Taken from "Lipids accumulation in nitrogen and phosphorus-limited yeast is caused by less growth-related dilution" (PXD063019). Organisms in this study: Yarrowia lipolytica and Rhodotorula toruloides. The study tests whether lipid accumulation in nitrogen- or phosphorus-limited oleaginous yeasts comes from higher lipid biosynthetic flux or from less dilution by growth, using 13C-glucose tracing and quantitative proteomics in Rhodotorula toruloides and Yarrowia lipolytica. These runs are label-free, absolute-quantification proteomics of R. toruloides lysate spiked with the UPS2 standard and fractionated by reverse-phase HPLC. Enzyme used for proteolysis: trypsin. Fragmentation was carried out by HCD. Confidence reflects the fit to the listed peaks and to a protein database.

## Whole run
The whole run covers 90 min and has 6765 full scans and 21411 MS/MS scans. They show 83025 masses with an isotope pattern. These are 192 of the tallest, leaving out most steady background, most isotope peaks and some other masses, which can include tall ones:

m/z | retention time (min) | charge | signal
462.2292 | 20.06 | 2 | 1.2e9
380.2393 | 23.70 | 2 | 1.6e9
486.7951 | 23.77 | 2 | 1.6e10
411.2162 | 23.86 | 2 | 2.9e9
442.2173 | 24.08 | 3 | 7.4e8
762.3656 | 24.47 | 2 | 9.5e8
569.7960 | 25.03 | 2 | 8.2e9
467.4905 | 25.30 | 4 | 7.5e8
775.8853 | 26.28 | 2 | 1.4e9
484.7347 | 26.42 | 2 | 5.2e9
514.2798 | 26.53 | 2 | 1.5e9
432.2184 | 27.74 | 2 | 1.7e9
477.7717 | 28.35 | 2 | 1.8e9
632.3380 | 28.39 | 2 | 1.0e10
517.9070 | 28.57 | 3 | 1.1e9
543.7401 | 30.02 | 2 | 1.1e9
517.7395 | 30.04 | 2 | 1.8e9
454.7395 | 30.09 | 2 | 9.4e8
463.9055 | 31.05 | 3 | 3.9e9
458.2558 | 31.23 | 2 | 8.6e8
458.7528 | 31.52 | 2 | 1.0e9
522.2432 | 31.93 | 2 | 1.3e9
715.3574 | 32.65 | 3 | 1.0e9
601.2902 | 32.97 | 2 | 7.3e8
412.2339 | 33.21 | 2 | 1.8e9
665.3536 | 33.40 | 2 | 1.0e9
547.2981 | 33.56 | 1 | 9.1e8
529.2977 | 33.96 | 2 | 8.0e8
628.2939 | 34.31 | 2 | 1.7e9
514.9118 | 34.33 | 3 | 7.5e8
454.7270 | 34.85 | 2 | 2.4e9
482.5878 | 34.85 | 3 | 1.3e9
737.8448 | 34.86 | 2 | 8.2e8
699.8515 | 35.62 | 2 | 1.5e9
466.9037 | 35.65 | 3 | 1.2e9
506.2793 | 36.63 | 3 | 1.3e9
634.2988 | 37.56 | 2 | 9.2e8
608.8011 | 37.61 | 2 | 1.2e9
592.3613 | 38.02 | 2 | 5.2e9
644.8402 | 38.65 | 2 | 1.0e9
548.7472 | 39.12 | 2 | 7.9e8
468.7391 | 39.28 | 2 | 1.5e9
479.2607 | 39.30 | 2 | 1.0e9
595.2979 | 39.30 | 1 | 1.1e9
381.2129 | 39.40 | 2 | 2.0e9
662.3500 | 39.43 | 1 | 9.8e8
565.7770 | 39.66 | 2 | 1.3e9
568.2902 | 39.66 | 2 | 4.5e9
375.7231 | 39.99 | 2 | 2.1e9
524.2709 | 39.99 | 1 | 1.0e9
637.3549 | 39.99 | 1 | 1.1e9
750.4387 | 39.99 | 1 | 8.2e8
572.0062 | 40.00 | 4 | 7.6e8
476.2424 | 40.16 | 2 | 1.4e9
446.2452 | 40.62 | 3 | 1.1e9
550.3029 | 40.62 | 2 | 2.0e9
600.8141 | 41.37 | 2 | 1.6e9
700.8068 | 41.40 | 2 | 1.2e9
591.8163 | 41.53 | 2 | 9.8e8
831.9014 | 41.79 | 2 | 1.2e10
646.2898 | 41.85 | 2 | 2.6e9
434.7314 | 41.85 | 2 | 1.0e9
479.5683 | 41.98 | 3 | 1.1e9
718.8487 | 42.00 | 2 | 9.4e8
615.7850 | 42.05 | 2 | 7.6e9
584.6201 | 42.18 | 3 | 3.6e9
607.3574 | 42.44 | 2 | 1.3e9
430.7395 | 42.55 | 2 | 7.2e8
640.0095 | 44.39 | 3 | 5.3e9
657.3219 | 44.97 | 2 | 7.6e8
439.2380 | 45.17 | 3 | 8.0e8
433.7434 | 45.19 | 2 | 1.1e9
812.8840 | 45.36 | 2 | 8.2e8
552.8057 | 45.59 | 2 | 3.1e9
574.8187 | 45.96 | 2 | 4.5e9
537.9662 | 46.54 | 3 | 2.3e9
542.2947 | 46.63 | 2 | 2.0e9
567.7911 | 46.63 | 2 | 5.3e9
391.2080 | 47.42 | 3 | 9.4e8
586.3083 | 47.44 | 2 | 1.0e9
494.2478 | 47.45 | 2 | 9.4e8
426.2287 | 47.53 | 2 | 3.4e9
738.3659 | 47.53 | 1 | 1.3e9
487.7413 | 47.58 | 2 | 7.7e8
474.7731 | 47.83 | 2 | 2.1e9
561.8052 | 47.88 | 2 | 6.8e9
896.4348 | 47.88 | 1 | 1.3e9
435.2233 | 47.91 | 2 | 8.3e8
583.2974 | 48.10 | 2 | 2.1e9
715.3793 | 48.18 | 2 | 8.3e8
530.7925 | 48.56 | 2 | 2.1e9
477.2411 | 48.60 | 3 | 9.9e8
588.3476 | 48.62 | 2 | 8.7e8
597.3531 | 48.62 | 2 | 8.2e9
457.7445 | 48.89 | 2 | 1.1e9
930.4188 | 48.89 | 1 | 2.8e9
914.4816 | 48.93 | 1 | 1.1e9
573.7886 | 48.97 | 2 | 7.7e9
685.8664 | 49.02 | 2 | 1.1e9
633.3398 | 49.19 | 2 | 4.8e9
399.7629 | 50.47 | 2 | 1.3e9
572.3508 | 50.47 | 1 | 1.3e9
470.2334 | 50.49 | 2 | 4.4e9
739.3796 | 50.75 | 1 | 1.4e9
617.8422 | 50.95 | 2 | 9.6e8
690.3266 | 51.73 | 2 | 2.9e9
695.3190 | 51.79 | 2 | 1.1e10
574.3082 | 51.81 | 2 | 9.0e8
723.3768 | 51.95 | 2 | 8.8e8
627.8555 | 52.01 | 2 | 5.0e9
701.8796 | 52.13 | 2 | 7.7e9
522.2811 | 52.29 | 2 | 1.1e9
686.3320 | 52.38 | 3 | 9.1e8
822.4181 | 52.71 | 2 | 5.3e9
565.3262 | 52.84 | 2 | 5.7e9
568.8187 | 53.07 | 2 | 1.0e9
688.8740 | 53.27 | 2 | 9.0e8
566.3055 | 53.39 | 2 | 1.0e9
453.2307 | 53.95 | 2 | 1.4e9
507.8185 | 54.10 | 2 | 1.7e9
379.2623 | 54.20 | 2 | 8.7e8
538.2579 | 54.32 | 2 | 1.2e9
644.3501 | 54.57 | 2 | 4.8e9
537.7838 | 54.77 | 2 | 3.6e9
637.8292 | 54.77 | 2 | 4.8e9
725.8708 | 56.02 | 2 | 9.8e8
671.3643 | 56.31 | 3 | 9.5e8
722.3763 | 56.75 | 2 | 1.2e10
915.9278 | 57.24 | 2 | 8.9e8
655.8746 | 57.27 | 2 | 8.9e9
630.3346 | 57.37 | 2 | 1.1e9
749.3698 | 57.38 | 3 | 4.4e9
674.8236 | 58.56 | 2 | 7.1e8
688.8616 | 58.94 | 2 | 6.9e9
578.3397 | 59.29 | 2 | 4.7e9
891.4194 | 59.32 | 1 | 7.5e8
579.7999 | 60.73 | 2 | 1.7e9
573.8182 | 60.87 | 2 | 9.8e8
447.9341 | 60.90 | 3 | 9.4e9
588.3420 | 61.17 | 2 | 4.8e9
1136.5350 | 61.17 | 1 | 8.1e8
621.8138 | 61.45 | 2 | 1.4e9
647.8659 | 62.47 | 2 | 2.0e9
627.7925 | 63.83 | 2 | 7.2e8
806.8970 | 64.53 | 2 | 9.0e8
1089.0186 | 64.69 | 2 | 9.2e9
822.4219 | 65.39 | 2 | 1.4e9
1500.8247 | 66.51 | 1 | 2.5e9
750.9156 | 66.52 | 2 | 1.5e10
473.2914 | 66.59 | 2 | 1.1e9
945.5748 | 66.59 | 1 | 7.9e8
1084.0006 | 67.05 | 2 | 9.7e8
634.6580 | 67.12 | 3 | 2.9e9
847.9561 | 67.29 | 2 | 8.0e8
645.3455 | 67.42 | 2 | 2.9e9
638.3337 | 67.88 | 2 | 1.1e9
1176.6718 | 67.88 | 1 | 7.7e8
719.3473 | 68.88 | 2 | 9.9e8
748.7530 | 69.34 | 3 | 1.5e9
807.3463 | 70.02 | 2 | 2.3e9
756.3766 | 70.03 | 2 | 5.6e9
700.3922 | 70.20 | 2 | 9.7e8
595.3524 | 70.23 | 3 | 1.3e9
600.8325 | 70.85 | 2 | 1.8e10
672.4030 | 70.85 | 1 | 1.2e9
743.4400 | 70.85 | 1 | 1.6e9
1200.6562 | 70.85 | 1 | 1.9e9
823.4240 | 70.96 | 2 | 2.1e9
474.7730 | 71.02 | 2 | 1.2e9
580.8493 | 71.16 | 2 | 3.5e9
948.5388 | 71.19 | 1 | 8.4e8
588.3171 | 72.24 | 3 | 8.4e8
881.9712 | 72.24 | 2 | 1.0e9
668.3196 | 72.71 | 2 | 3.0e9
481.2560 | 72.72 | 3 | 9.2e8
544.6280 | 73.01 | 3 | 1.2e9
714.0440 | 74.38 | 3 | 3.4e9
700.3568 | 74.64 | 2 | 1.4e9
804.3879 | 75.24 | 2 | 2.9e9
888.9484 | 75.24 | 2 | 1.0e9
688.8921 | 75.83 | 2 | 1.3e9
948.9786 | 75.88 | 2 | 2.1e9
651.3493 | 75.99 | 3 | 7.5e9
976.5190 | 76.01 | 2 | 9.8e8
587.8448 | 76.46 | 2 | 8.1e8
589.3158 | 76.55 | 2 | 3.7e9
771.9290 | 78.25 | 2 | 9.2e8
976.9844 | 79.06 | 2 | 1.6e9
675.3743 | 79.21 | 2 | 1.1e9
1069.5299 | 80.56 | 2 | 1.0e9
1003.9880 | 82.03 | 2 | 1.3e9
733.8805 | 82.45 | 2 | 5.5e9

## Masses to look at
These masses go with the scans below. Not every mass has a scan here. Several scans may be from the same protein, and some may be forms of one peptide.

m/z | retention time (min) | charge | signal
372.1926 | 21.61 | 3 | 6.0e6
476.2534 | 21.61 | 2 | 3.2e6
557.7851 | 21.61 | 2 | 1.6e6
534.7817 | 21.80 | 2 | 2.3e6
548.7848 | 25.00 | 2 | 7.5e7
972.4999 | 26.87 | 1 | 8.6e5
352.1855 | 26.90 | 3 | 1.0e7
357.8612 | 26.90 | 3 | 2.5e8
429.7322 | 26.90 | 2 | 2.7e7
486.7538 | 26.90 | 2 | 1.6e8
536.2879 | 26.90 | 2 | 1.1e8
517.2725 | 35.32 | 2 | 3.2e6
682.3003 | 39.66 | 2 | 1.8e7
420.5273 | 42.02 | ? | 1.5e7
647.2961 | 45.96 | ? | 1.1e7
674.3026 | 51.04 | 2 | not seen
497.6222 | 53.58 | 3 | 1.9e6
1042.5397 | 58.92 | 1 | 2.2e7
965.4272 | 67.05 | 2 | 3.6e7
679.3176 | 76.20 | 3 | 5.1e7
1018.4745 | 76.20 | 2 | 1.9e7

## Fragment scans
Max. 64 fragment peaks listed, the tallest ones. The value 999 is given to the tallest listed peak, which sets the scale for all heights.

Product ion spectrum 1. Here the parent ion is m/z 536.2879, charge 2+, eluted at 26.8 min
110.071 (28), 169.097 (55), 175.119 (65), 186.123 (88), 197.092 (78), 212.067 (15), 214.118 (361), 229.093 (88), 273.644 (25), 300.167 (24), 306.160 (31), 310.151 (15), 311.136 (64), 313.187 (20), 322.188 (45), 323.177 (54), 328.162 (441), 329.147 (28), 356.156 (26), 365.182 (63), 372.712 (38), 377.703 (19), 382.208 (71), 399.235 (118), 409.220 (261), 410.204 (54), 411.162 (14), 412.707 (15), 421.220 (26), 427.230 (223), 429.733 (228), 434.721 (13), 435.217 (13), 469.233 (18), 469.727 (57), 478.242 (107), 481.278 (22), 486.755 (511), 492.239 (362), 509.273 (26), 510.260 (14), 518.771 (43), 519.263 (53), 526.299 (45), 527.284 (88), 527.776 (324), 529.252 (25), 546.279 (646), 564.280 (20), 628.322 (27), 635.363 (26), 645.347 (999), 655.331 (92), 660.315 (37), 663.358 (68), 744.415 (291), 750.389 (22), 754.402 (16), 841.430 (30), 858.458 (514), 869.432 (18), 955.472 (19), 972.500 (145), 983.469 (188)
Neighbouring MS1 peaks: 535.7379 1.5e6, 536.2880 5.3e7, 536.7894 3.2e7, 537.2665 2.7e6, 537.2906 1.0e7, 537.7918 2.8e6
Sequence: VNNVVHSFR, firm, 99%
Marked peaks: 110.071 (immonium H) | 175.119 (y1) | 186.123 (a2) | 197.092 (b2-NH3) | 214.118 (b2) | 229.093 (int. NN) | 273.644 (y4^2+) | 300.167 (a3) | 310.151 (b3-H2O) | 311.136 (b3-NH3) | 313.187 (int. NVV) | 322.188 (y2) | 323.177 (y5^2+) | 328.162 (b3) | 372.712 (y6^2+) | 399.235 (a4) | 409.220 (y3) | 410.204 (b4-NH3) | 421.220 (y7-NH3^2+) | 427.230 (b4) | 429.733 (y7^2+) | 478.242 (y8-NH3^2+) | 486.755 (y8^2+) | 509.273 (b5-NH3) | 526.299 (b5) | 527.284 (p-H2O^2+) | 527.776 (p-NH3^2+) | 529.252 (y4-NH3) | 546.279 (y4) | 628.322 (y5-NH3) | 635.363 (a6) | 645.347 (y5) | 663.358 (b6) | 744.415 (y6) | 750.389 (b7) | 841.430 (y7-NH3) | 858.458 (y7) | 955.472 (y8-NH3) | 972.500 (y8)

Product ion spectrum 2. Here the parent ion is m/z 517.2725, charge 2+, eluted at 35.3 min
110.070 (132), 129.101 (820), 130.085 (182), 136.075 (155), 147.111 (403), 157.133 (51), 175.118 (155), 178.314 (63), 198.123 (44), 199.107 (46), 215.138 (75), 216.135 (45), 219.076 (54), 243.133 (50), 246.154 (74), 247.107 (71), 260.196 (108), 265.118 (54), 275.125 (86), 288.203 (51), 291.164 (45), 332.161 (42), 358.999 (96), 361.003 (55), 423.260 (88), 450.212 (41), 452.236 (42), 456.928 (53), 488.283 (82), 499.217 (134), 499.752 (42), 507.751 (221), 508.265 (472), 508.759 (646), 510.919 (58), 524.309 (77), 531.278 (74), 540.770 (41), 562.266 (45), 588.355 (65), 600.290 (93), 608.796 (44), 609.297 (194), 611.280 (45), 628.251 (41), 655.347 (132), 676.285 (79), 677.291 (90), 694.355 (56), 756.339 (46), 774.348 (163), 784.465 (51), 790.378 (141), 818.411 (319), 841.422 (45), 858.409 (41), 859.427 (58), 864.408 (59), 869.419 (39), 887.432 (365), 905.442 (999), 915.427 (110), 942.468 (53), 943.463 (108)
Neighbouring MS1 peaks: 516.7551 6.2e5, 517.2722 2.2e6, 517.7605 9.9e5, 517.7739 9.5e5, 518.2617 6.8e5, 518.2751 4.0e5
Sequence: KSYMTYLK, firm, 99%
Marked peaks: 129.101 (y1-H2O) | 130.085 (y1-NH3) | 136.075 (immonium Y) | 147.111 (y1) | 198.123 (b2-H2O) | 199.107 (b2-NH3) | 216.135 (b2) | 247.107 (b4-NH3^2+) | 260.196 (y2) | 265.118 (int. TY) | 423.260 (y3) | 508.265 (p-H2O^2+) | 508.759 (p-NH3^2+) | 524.309 (y4) | 611.280 (b5) | 655.347 (y5) | 756.339 (b6-H2O) | 774.348 (b6) | 818.411 (y6) | 869.419 (b7-H2O) | 887.432 (b7) | 905.442 (y7)

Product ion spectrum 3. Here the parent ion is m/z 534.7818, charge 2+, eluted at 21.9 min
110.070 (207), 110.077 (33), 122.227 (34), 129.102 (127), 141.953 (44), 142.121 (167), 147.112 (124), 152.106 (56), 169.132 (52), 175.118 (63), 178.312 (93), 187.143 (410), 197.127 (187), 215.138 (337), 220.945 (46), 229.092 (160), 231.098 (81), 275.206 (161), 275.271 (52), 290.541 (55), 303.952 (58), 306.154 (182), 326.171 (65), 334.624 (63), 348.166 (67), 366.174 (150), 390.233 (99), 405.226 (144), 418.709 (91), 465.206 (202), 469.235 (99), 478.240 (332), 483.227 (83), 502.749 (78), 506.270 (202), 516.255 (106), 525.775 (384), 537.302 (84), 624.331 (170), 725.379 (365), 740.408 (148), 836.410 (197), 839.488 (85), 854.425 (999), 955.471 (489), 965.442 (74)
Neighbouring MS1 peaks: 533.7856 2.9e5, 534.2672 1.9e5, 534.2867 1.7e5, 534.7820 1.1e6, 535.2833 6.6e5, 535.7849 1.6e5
Sequence: LTETSFDKK, firm, 99%
Marked peaks: 129.102 (y1-H2O) | 147.112 (y1) | 187.143 (a2) | 197.127 (b2-H2O) | 215.138 (b2) | 231.098 (int. TE) | 275.206 (y2) | 326.171 (b3-H2O) | 390.233 (y3) | 418.709 (y7-H2O^2+) | 469.235 (y8-H2O^2+) | 478.240 (y8^2+) | 525.775 (p-H2O^2+) | 537.302 (y4) | 624.331 (y5) | 725.379 (y6) | 836.410 (y7-H2O) | 854.425 (y7) | 955.471 (y8)

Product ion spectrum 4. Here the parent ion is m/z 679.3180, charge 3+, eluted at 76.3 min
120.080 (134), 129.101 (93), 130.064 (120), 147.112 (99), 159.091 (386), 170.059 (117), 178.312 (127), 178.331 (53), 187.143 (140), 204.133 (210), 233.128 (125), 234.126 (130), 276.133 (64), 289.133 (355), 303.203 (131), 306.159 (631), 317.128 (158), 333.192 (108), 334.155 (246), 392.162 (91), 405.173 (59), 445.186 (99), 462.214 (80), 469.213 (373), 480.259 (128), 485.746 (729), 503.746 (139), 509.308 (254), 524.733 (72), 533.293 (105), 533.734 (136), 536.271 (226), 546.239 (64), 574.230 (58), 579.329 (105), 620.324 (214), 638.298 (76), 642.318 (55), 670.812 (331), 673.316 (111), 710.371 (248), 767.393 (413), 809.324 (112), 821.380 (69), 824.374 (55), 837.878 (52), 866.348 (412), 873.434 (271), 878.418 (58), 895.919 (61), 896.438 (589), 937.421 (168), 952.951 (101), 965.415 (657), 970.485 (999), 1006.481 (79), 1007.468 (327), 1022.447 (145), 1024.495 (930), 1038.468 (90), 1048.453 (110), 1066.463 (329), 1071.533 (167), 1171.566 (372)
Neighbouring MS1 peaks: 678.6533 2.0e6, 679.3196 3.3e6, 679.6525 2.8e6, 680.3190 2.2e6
Sequence: MNYREDGVTPYMVFWK, firm, 99%
Marked peaks: 120.080 (immonium F) | 129.101 (y1-H2O) | 147.112 (y1) | 159.091 (immonium W) | 306.159 (int. FW-CO) | 333.192 (y2) | 334.155 (int. FW) | 392.162 (int. PYM) | 480.259 (y3) | 485.746 (y7^2+) | 524.733 (b9-H2O^2+) | 533.734 (b9^2+) | 536.271 (y8^2+) | 579.329 (y4) | 638.298 (int. PYMVF) | 673.316 (p-H2O^3+) | 710.371 (y5) | 809.324 (b6) | 824.374 (int. PYMVFW) | 866.348 (b7) | 873.434 (y6) | 937.421 (a8) | 952.951 (y15^2+) | 965.415 (b8) | 970.485 (y7) | 1038.468 (a9) | 1048.453 (b9-H2O) | 1066.463 (b9) | 1071.533 (y8)

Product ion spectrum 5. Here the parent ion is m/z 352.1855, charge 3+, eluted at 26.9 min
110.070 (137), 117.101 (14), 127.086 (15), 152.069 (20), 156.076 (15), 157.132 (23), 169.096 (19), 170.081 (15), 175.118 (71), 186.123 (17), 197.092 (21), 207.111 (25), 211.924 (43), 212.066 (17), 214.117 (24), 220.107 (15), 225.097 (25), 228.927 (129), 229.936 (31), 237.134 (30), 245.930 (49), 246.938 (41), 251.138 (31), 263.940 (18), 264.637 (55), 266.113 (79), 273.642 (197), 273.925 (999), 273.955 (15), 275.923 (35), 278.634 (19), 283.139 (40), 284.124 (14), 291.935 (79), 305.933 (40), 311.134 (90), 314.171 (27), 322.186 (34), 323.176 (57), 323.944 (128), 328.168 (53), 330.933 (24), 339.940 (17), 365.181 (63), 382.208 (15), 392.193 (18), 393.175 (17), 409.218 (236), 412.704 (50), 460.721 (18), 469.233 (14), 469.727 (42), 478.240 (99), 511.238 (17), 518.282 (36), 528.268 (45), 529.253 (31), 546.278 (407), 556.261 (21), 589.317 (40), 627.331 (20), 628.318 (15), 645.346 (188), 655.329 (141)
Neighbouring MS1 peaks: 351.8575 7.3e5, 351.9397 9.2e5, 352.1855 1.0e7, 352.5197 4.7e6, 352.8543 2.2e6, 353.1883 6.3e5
Relative to scan 1, the neutral mass is about 17.03 Da lighter. Recurring here: scan 1's b2, y1, y2, y3, y4, y4^2+, y5 and y5^2+. Moved by the same mass, divided by the ion's charge: that scan's b3 to 311.134, y8^2+ to 478.240.
Sequence: VNN[-17.0265]VVHSFR, tentative, 60%; or VN[-17.0265]NVVHSFR, speculative, 15%
The site of the modification is ambiguous.
Marked peaks (top candidate): 110.070 (immonium H) | 175.118 (y1) | 186.123 (a2) | 197.092 (b2-NH3) | 212.066 (int. NN[-17.0265]) | 214.117 (b2) | 225.097 (int. HS) | 237.134 (int. VH) | 264.637 (y4-H2O^2+) | 273.642 (y4^2+) | 283.139 (a3) | 311.134 (b3) | 314.171 (y5-H2O^2+) | 322.186 (y2) | 323.176 (y5^2+) | 392.193 (b4-H2O) | 393.175 (b4-NH3) | 409.218 (y3) | 412.704 (y7-NH3^2+) | 469.233 (y8-H2O^2+) | 469.727 (y8-NH3^2+) | 478.240 (y8^2+) | 528.268 (y4-H2O) | 529.253 (y4-NH3) | 546.278 (y4) | 627.331 (y5-H2O) | 628.318 (b6-H2O) | 645.346 (y5)

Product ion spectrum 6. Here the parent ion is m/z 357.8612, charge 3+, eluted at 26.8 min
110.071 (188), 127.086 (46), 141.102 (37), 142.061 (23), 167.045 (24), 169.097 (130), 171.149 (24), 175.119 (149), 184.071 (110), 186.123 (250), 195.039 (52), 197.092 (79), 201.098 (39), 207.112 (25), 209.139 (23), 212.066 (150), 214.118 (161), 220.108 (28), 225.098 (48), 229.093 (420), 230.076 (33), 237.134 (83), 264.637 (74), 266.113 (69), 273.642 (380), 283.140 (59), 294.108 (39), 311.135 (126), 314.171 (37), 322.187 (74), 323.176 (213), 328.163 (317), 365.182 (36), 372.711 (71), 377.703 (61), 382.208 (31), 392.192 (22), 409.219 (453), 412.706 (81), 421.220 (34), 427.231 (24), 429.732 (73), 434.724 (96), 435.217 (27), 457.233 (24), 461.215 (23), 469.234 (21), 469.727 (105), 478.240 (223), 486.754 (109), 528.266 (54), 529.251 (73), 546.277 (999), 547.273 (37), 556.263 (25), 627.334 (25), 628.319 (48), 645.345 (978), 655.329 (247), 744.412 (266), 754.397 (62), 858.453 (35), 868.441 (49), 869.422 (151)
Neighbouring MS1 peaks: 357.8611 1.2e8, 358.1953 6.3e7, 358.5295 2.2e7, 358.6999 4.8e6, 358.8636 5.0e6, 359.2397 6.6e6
The same neutral mass as scan 1, at another charge and at about the same time. Recurring here: scan 1's y4^2+, y5, y5^2+, y6, y6^2+, y7, y7^2+ and y8^2+.
Sequence: VNNVVHSFR, firm, 99%
Marked peaks: 110.071 (immonium H) | 175.119 (y1) | 186.123 (a2) | 197.092 (b2-NH3) | 201.098 (int. NN-CO) | 209.139 (int. VH-CO) | 214.118 (b2) | 225.098 (int. HS) | 229.093 (int. NN) | 237.134 (int. VH) | 264.637 (y4-H2O^2+) | 273.642 (y4^2+) | 311.135 (b3-NH3) | 314.171 (y5-H2O^2+) | 322.187 (y2) | 323.176 (y5^2+) | 328.163 (b3) | 372.711 (y6^2+) | 392.192 (y3-NH3) | 409.219 (y3) | 421.220 (y7-NH3^2+) | 427.231 (b4) | 429.732 (y7^2+) | 478.240 (y8-NH3^2+) | 486.754 (y8^2+) | 528.266 (y4-H2O) | 529.251 (y4-NH3) | 546.277 (y4) | 627.334 (y5-H2O) | 628.319 (y5-NH3) | 645.345 (y5) | 744.412 (y6) | 858.453 (y7)

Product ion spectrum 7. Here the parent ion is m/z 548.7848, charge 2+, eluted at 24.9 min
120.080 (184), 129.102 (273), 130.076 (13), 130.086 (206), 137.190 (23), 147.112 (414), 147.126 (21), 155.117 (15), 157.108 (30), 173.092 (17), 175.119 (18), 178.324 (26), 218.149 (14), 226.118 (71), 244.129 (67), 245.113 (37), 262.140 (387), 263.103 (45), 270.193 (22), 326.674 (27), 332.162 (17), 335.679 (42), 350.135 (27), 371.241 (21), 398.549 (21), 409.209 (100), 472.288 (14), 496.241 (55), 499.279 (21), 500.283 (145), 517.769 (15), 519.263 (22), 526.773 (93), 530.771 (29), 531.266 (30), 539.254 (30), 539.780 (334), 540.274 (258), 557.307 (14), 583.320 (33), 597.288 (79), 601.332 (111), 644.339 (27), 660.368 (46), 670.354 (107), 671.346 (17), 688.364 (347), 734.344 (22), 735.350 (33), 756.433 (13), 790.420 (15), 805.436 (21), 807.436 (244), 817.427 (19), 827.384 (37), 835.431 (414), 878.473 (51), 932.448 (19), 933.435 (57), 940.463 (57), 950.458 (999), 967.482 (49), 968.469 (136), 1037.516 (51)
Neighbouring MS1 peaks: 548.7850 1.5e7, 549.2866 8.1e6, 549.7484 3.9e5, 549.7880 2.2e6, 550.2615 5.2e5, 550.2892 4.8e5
Sequence: RLTETSFDK, firm, 99%
Marked peaks: 120.080 (immonium F) | 129.102 (y1-H2O) | 130.086 (y1-NH3) | 147.112 (y1) | 244.129 (y2-H2O) | 245.113 (y2-NH3) | 262.140 (y2) | 263.103 (int. FD) | 270.193 (b2) | 335.679 (b6-H2O^2+) | 350.135 (int. SFD) | 371.241 (b3) | 409.209 (y3) | 472.288 (a4) | 496.241 (y4) | 500.283 (b4) | 539.780 (p-H2O^2+) | 540.274 (p-NH3^2+) | 583.320 (b5-H2O) | 597.288 (y5) | 601.332 (b5) | 660.368 (a6) | 670.354 (b6-H2O) | 688.364 (b6) | 807.436 (a7) | 817.427 (b7-H2O) | 827.384 (y7) | 835.431 (b7) | 932.448 (b8-H2O) | 933.435 (b8-NH3) | 940.463 (y8) | 950.458 (b8)

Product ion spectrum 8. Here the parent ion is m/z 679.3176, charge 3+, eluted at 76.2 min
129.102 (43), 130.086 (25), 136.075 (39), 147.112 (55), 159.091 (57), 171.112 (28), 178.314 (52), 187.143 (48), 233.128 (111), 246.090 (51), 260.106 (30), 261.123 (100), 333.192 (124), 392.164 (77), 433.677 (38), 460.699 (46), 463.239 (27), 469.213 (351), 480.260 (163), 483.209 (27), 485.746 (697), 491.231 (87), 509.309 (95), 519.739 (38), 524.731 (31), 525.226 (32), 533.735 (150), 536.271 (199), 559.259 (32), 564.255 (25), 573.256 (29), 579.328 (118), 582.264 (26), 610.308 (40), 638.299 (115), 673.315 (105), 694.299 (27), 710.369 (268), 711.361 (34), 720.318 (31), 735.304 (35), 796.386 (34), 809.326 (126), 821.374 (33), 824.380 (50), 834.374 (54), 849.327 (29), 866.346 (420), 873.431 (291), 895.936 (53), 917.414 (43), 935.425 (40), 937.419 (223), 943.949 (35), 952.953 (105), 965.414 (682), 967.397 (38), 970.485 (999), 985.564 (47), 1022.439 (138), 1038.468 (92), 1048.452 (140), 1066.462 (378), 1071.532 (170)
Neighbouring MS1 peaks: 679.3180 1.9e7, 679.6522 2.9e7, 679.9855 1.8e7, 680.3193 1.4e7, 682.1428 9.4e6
The same precursor as scan 4 and at about the same time. Recurring here: that scan's y4, y5, y6, y7, y7^2+, y8, y8^2+ and y15^2+.
Sequence: MNYREDGVTPYMVFWK, firm, 99%
Marked peaks: 129.102 (y1-H2O) | 130.086 (y1-NH3) | 136.075 (immonium Y) | 147.112 (y1) | 159.091 (immonium W) | 233.128 (int. PY-CO) | 246.090 (b2) | 261.123 (int. PY) | 333.192 (y2) | 392.164 (int. PYM) | 433.677 (b7^2+) | 463.239 (y3-NH3) | 480.260 (y3) | 483.209 (b8^2+) | 485.746 (y7^2+) | 491.231 (int. PYMV) | 524.731 (b9-H2O^2+) | 525.226 (b9-NH3^2+) | 533.735 (b9^2+) | 536.271 (y8^2+) | 573.256 (b10-H2O^2+) | 579.328 (y4) | 582.264 (b10^2+) | 638.299 (int. PYMVF) | 673.315 (p-H2O^3+) | 694.299 (b5) | 710.369 (y5) | 809.326 (b6) | 824.380 (int. PYMVFW) | 849.327 (b7-NH3) | 866.346 (b7) | 873.431 (y6) | 895.936 (y14^2+) | 937.419 (a8) | 943.949 (y15-H2O^2+) | 952.953 (y15^2+) | 965.414 (b8) | 970.485 (y7) | 1038.468 (a9) | 1048.452 (b9-H2O) | 1066.462 (b9) | 1071.532 (y8)

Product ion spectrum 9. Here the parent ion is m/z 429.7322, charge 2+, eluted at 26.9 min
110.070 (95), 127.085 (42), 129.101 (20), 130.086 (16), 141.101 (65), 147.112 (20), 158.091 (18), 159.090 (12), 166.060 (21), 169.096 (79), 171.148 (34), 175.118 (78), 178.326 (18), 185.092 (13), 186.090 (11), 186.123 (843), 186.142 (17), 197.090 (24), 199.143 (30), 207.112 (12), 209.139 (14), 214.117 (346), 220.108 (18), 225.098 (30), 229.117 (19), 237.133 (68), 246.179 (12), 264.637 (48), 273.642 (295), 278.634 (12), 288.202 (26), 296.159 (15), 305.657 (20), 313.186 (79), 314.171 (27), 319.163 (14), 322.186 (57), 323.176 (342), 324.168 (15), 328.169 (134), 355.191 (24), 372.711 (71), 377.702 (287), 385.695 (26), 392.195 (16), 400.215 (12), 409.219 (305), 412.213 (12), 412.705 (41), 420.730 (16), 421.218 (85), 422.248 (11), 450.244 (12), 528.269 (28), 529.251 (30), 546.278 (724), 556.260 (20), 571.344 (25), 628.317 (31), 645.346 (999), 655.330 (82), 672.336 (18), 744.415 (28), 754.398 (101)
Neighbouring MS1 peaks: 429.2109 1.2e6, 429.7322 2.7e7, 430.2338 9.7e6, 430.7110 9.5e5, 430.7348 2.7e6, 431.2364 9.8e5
Against scan 1, the neutral mass is about 213.11 Da lighter. The two peak together, so the shorter may have broken off the longer in the ion source. The peaks in common include scan 1's y2, y3, y4, y4^2+, y5, y5^2+, y6 and y6^2+. Shifted by that mass: scan 1's b4 to 214.117 (b2 here), b5 to 313.186 (b3 here), b6 to 450.244 (b4 here).
Sequence: NVVHSFR, firm, 99%
Marked peaks: 110.070 (immonium H) | 158.091 (y1-NH3) | 171.148 (int. VV-CO) | 175.118 (y1) | 186.123 (a2) | 197.090 (b2-NH3) | 199.143 (int. VV) | 209.139 (int. VH-CO) | 214.117 (b2) | 225.098 (int. HS) | 237.133 (int. VH) | 264.637 (y4-H2O^2+) | 273.642 (y4^2+) | 296.159 (b3-NH3) | 313.186 (b3) | 314.171 (y5-H2O^2+) | 322.186 (y2) | 323.176 (y5^2+) | 324.168 (int. VHS) | 372.711 (y6^2+) | 392.195 (y3-NH3) | 409.219 (y3) | 420.730 (p-H2O^2+) | 421.218 (p-NH3^2+) | 422.248 (a4) | 450.244 (b4) | 528.269 (y4-H2O) | 529.251 (y4-NH3) | 546.278 (y4) | 628.317 (y5-NH3) | 645.346 (y5) | 744.415 (y6)

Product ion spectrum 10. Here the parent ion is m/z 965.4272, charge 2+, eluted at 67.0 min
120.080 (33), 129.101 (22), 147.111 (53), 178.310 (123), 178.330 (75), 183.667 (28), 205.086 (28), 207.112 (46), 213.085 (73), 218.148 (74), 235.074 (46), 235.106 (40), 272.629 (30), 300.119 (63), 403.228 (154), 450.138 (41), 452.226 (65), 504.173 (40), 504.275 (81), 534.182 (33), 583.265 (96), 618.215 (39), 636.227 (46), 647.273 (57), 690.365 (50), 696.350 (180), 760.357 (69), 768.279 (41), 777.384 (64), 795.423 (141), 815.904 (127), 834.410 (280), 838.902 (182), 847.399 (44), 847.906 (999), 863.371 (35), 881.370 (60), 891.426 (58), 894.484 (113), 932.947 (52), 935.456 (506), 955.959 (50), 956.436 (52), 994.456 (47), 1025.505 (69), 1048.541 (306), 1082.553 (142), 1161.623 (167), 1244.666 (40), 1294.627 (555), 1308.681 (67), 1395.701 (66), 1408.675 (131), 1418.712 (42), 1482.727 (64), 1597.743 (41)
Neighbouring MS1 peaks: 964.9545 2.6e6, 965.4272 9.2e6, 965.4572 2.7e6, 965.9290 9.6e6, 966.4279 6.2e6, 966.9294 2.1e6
Sequence: TGESM[+15.9949]NPDGMVVLMNYR, firm, 99%
Marked peaks: 452.226 (y3) | 504.173 (b5-H2O) | 583.265 (y4) | 618.215 (b6-H2O) | 636.227 (b6) | 696.350 (y5) | 795.423 (y6) | 894.484 (y7) | 956.436 (p-H2O^2+) | 1082.553 (y9) | 1294.627 (y11) | 1408.675 (y12)

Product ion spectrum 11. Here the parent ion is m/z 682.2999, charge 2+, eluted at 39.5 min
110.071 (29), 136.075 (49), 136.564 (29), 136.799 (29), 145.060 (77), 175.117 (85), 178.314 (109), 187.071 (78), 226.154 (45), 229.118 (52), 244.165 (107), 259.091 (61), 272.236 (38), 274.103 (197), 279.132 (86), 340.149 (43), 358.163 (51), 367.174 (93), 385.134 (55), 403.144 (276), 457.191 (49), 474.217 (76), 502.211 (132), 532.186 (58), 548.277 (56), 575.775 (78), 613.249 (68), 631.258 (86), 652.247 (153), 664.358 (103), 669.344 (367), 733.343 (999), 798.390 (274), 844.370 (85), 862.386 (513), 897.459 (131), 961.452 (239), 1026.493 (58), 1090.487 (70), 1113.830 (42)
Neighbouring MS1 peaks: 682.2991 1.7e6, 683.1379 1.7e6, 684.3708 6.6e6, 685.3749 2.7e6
Sequence: SGEEVEPWQM[+15.9949]R, firm, 99%
Marked peaks: 145.060 (b2) | 175.117 (y1) | 187.071 (int. GE) | 229.118 (int. EV) | 259.091 (int. EE) | 274.103 (b3) | 367.174 (y5^2+) | 385.134 (b4-H2O) | 403.144 (b4) | 474.217 (a5) | 502.211 (b5) | 613.249 (b6-H2O) | 631.258 (b6) | 669.344 (y5-CH4SO) | 733.343 (y5) | 798.390 (y6-CH4SO) | 844.370 (y6-H2O) | 862.386 (y6) | 897.459 (y7-CH4SO) | 961.452 (y7) | 1026.493 (y8-CH4SO) | 1090.487 (y8)

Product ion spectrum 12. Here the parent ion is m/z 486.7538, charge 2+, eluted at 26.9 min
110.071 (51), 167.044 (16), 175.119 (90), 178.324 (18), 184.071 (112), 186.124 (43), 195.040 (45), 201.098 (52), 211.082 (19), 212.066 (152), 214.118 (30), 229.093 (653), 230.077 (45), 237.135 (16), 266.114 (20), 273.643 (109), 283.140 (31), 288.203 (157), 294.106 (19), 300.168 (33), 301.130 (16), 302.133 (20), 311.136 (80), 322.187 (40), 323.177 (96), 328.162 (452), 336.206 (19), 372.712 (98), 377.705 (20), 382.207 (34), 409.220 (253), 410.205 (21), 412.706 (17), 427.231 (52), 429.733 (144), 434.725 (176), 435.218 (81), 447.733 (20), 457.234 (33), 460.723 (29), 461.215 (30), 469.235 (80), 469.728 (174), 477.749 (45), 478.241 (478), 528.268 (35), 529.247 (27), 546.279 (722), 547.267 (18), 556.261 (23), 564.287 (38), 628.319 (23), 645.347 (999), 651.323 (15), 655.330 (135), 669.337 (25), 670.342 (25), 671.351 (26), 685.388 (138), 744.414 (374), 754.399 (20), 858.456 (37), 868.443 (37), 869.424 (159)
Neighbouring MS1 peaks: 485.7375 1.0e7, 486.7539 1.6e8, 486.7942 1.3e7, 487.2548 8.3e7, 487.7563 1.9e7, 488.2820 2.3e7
Relative to scan 1, the neutral mass is about 99.07 Da lighter. The two peak together, so the shorter may have broken off the longer in the ion source. Shared peaks include that scan's y4, y4^2+, y5, y5^2+, y6, y6^2+, y7 and y7^2+. Moved by the same mass: that scan's b3 to 229.093 (b2 here), b4 to 328.162 (b3 here), b5 to 427.231 (b4 here), b6 to 564.287 (b5 here), b7 to 651.323 (b6 here).
Sequence: NNVVHSFR, firm, 99%
Marked peaks: 110.071 (immonium H) | 175.119 (y1) | 186.124 (int. NV-CO) | 201.098 (a2) | 211.082 (b2-H2O) | 212.066 (b2-NH3) | 214.118 (int. NV) | 229.093 (b2) | 237.135 (int. VH) | 273.643 (y4^2+) | 300.168 (a3) | 311.136 (b3-NH3) | 322.187 (y2) | 323.177 (y5^2+) | 328.162 (b3) | 336.206 (int. VVH) | 372.712 (y6^2+) | 409.220 (y3) | 410.205 (b4-NH3) | 427.231 (b4) | 429.733 (y7^2+) | 477.749 (p-H2O^2+) | 478.241 (p-NH3^2+) | 528.268 (y4-H2O) | 529.247 (y4-NH3) | 546.279 (y4) | 547.267 (b5-NH3) | 564.287 (b5) | 628.319 (y5-NH3) | 645.347 (y5) | 651.323 (b6) | 744.414 (y6) | 858.456 (y7)

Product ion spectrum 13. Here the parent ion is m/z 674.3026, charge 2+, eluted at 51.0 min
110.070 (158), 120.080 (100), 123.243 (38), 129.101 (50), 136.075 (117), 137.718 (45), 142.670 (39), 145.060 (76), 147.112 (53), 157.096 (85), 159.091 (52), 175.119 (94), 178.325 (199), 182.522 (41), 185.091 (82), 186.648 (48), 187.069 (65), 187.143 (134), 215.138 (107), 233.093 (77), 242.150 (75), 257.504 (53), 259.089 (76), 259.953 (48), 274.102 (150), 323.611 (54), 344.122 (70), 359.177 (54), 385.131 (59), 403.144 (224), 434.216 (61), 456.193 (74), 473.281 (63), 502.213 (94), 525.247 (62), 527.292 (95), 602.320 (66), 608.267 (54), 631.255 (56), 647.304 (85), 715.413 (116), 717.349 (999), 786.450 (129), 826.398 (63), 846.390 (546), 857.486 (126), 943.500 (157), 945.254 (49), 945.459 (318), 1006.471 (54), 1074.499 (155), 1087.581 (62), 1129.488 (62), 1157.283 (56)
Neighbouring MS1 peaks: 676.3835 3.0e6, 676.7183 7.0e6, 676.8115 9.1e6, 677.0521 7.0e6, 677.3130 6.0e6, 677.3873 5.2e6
Compared with scan 11, the neutral mass is about 15.99 Da lighter. The peaks in common include that scan's b2, b3, b4, b5, b6 and y1. Moved by the same mass, divided by the ion's charge: that scan's y5 to 717.349, y5^2+ to 359.177, y6 to 846.390, y7 to 945.459, y8 to 1074.499.
Sequence: SGEEVEPWQMR, firm, 99%
Marked peaks: 145.060 (b2) | 159.091 (immonium W) | 175.119 (y1) | 187.069 (int. GE) | 259.089 (int. EE) | 274.102 (b3) | 359.177 (y5^2+) | 385.131 (b4-H2O) | 403.144 (b4) | 434.216 (y3) | 502.213 (b5) | 631.255 (b6) | 717.349 (y5) | 846.390 (y6) | 945.459 (y7) | 1074.499 (y8)

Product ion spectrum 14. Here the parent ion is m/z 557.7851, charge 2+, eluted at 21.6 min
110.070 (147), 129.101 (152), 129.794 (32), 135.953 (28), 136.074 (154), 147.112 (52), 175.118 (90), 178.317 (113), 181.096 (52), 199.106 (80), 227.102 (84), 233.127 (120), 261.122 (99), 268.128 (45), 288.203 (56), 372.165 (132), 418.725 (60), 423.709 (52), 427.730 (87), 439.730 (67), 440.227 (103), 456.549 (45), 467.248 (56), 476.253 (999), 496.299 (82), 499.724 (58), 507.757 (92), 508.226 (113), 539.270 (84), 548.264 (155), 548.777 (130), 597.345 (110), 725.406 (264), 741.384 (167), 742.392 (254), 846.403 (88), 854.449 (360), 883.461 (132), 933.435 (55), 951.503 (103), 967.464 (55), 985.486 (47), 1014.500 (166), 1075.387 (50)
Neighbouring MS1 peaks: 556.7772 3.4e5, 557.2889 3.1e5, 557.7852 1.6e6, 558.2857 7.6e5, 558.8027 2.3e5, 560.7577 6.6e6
Sequence: YPEQTAHLR, firm, 99%
Marked peaks: 110.070 (immonium H) | 136.074 (immonium Y) | 175.118 (y1) | 199.106 (int. PE-CO) | 227.102 (int. PE) | 233.127 (a2) | 261.122 (b2) | 288.203 (y2) | 418.725 (y7-H2O^2+) | 427.730 (y7^2+) | 467.248 (y8-H2O^2+) | 476.253 (y8^2+) | 496.299 (y4) | 548.777 (p-H2O^2+) | 597.345 (y5) | 725.406 (y6) | 854.449 (y7) | 951.503 (y8)

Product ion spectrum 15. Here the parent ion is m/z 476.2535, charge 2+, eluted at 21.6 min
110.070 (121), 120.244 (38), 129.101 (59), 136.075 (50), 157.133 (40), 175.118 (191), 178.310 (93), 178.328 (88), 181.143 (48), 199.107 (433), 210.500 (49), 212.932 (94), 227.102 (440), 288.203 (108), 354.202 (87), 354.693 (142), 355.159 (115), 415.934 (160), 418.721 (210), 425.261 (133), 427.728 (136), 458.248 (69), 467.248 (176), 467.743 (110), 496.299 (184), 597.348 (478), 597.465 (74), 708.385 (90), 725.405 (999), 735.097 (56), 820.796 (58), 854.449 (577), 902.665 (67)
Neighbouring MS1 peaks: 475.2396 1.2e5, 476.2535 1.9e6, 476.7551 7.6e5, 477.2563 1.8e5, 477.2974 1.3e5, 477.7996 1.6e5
Against scan 14, this peptide measures about 163.06 Da lighter. The two peak together, so the shorter may have broken off the longer in the ion source. The peaks in common include scan 14's y1, y2, y4, y5, y6, y7 and y7^2+.
Sequence: PEQTAHLR, firm, 99%
Marked peaks: 110.070 (immonium H) | 175.118 (y1) | 199.107 (a2) | 227.102 (b2) | 288.203 (y2) | 354.202 (y6-H2O^2+) | 354.693 (y6-NH3^2+) | 355.159 (b3) | 418.721 (y7-H2O^2+) | 425.261 (y3) | 427.728 (y7^2+) | 467.248 (p-H2O^2+) | 467.743 (p-NH3^2+) | 496.299 (y4) | 597.348 (y5) | 708.385 (y6-NH3) | 725.405 (y6) | 854.449 (y7)

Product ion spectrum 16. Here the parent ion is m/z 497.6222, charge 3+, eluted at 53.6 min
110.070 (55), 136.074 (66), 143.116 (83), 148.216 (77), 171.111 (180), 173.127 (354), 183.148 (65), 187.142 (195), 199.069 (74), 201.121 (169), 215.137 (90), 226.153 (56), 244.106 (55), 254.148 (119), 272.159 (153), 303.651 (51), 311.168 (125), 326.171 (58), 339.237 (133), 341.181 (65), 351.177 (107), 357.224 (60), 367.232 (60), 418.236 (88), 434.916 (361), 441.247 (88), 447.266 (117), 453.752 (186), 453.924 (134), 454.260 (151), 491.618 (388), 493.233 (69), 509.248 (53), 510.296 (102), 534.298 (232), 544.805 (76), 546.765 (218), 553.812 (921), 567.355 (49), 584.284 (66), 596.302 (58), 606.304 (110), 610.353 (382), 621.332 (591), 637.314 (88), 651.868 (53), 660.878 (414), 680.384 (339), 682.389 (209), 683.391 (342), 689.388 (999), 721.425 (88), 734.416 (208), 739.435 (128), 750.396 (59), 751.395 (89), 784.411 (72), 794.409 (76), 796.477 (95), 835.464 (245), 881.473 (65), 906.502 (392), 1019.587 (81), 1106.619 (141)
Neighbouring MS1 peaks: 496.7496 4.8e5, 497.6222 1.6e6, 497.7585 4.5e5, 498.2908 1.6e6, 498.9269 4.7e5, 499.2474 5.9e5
Sequence: LGTISIATLSSGSRK, firm, 99%
Marked peaks: 143.116 (a2) | 171.111 (b2) | 173.127 (int. IS-CO) | 187.142 (int. TI-CO) | 201.121 (int. IS) | 215.137 (int. TI) | 254.148 (b3-H2O) | 272.159 (b3) | 311.168 (y6^2+) | 367.232 (b4-H2O) | 418.236 (y8^2+) | 447.266 (y4) | 453.752 (y9^2+) | 454.260 (b5-H2O) | 491.618 (p-H2O^3+) | 510.296 (y10^2+) | 534.298 (y5) | 544.805 (y11-H2O^2+) | 553.812 (y11^2+) | 567.355 (b6-H2O) | 610.353 (y12^2+) | 621.332 (y6) | 651.868 (y13-H2O^2+) | 660.878 (y13^2+) | 680.384 (y14-H2O^2+) | 689.388 (y14^2+) | 734.416 (y7) | 739.435 (b8-H2O) | 835.464 (y8) | 906.502 (y9) | 1019.587 (y10) | 1106.619 (y11)

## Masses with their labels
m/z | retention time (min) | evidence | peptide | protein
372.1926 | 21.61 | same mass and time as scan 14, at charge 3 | YPEQTAHLR | Transcription factor IIIC 90kDa subunit N-terminal domain-containing protein (A0A2T0AIC3)
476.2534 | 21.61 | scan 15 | PEQTAHLR | Transcription factor IIIC 90kDa subunit N-terminal domain-containing protein (A0A2T0AIC3)
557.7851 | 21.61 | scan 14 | YPEQTAHLR | Transcription factor IIIC 90kDa subunit N-terminal domain-containing protein (A0A2T0AIC3)
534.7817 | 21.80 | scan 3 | LTETSFDKK | Translationally-controlled tumor protein homolog (A0A0K3C766)
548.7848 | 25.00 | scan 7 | RLTETSFDK | Translationally-controlled tumor protein homolog (A0A0K3C766)
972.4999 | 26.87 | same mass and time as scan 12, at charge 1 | NNVVHSFR | Translationally-controlled tumor protein homolog (A0A0K3C766)
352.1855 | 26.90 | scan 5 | VNN[-17.0265]VVHSFR (uncertain) | Translationally-controlled tumor protein homolog (A0A0K3C766), if the peptide is right
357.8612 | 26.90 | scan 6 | VNNVVHSFR | Translationally-controlled tumor protein homolog (A0A0K3C766)
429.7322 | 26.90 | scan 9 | NVVHSFR | Translationally-controlled tumor protein homolog (A0A0K3C766)
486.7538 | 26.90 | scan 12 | NNVVHSFR | Translationally-controlled tumor protein homolog (A0A0K3C766)
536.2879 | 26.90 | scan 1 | VNNVVHSFR | Translationally-controlled tumor protein homolog (A0A0K3C766)
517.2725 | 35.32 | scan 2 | KSYMTYLK | Translationally-controlled tumor protein homolog (A0A0K3C766)
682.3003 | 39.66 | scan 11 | SGEEVEPWQM[+15.9949]R | BY PROTMAP: gi|472584823|gb|EMS22398.1| cell cycle arrest protein BUB3 [Rhodosporidium toruloides NP11] gi|647401042|emb|CDR46980.1| RHTO0S13e04346g1_1 [Rhodosporidium toruloides] (A0A0K3CRC7)
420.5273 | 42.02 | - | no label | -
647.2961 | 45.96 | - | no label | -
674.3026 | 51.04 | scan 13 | SGEEVEPWQMR | BY PROTMAP: gi|472584823|gb|EMS22398.1| cell cycle arrest protein BUB3 [Rhodosporidium toruloides NP11] gi|647401042|emb|CDR46980.1| RHTO0S13e04346g1_1 [Rhodosporidium toruloides] (A0A0K3CRC7)
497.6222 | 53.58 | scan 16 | LGTISIATLSSGSRK | Transcription factor IIIC 90kDa subunit N-terminal domain-containing protein (A0A2T0AIC3)
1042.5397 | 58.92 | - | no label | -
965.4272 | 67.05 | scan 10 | TGESM[+15.9949]NPDGMVVLMNYR | Translationally-controlled tumor protein homolog (A0A0K3C766)
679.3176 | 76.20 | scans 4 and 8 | MNYREDGVTPYMVFWK | Translationally-controlled tumor protein homolog (A0A0K3C766)
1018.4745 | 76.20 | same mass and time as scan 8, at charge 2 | MNYREDGVTPYMVFWK | Translationally-controlled tumor protein homolog (A0A0K3C766)

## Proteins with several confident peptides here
- Scans 1, 2, 3, 4, 6, 7, 8, 9, 10 and 12: 8 peptides of Translationally-controlled tumor protein homolog (FGENESH: predicted gene_1.141, A0A0K3C766). These scans cover residues 64-88 and 131-159 of its 167 residues. Scan 5 may belong here too.
- Scans 14, 15 and 16: 3 peptides of Transcription factor IIIC 90kDa subunit N-terminal domain-containing protein (AAT19DRAFT_8812, A0A2T0AIC3). These scans cover residues 197-205 and 359-373 of its 866 residues.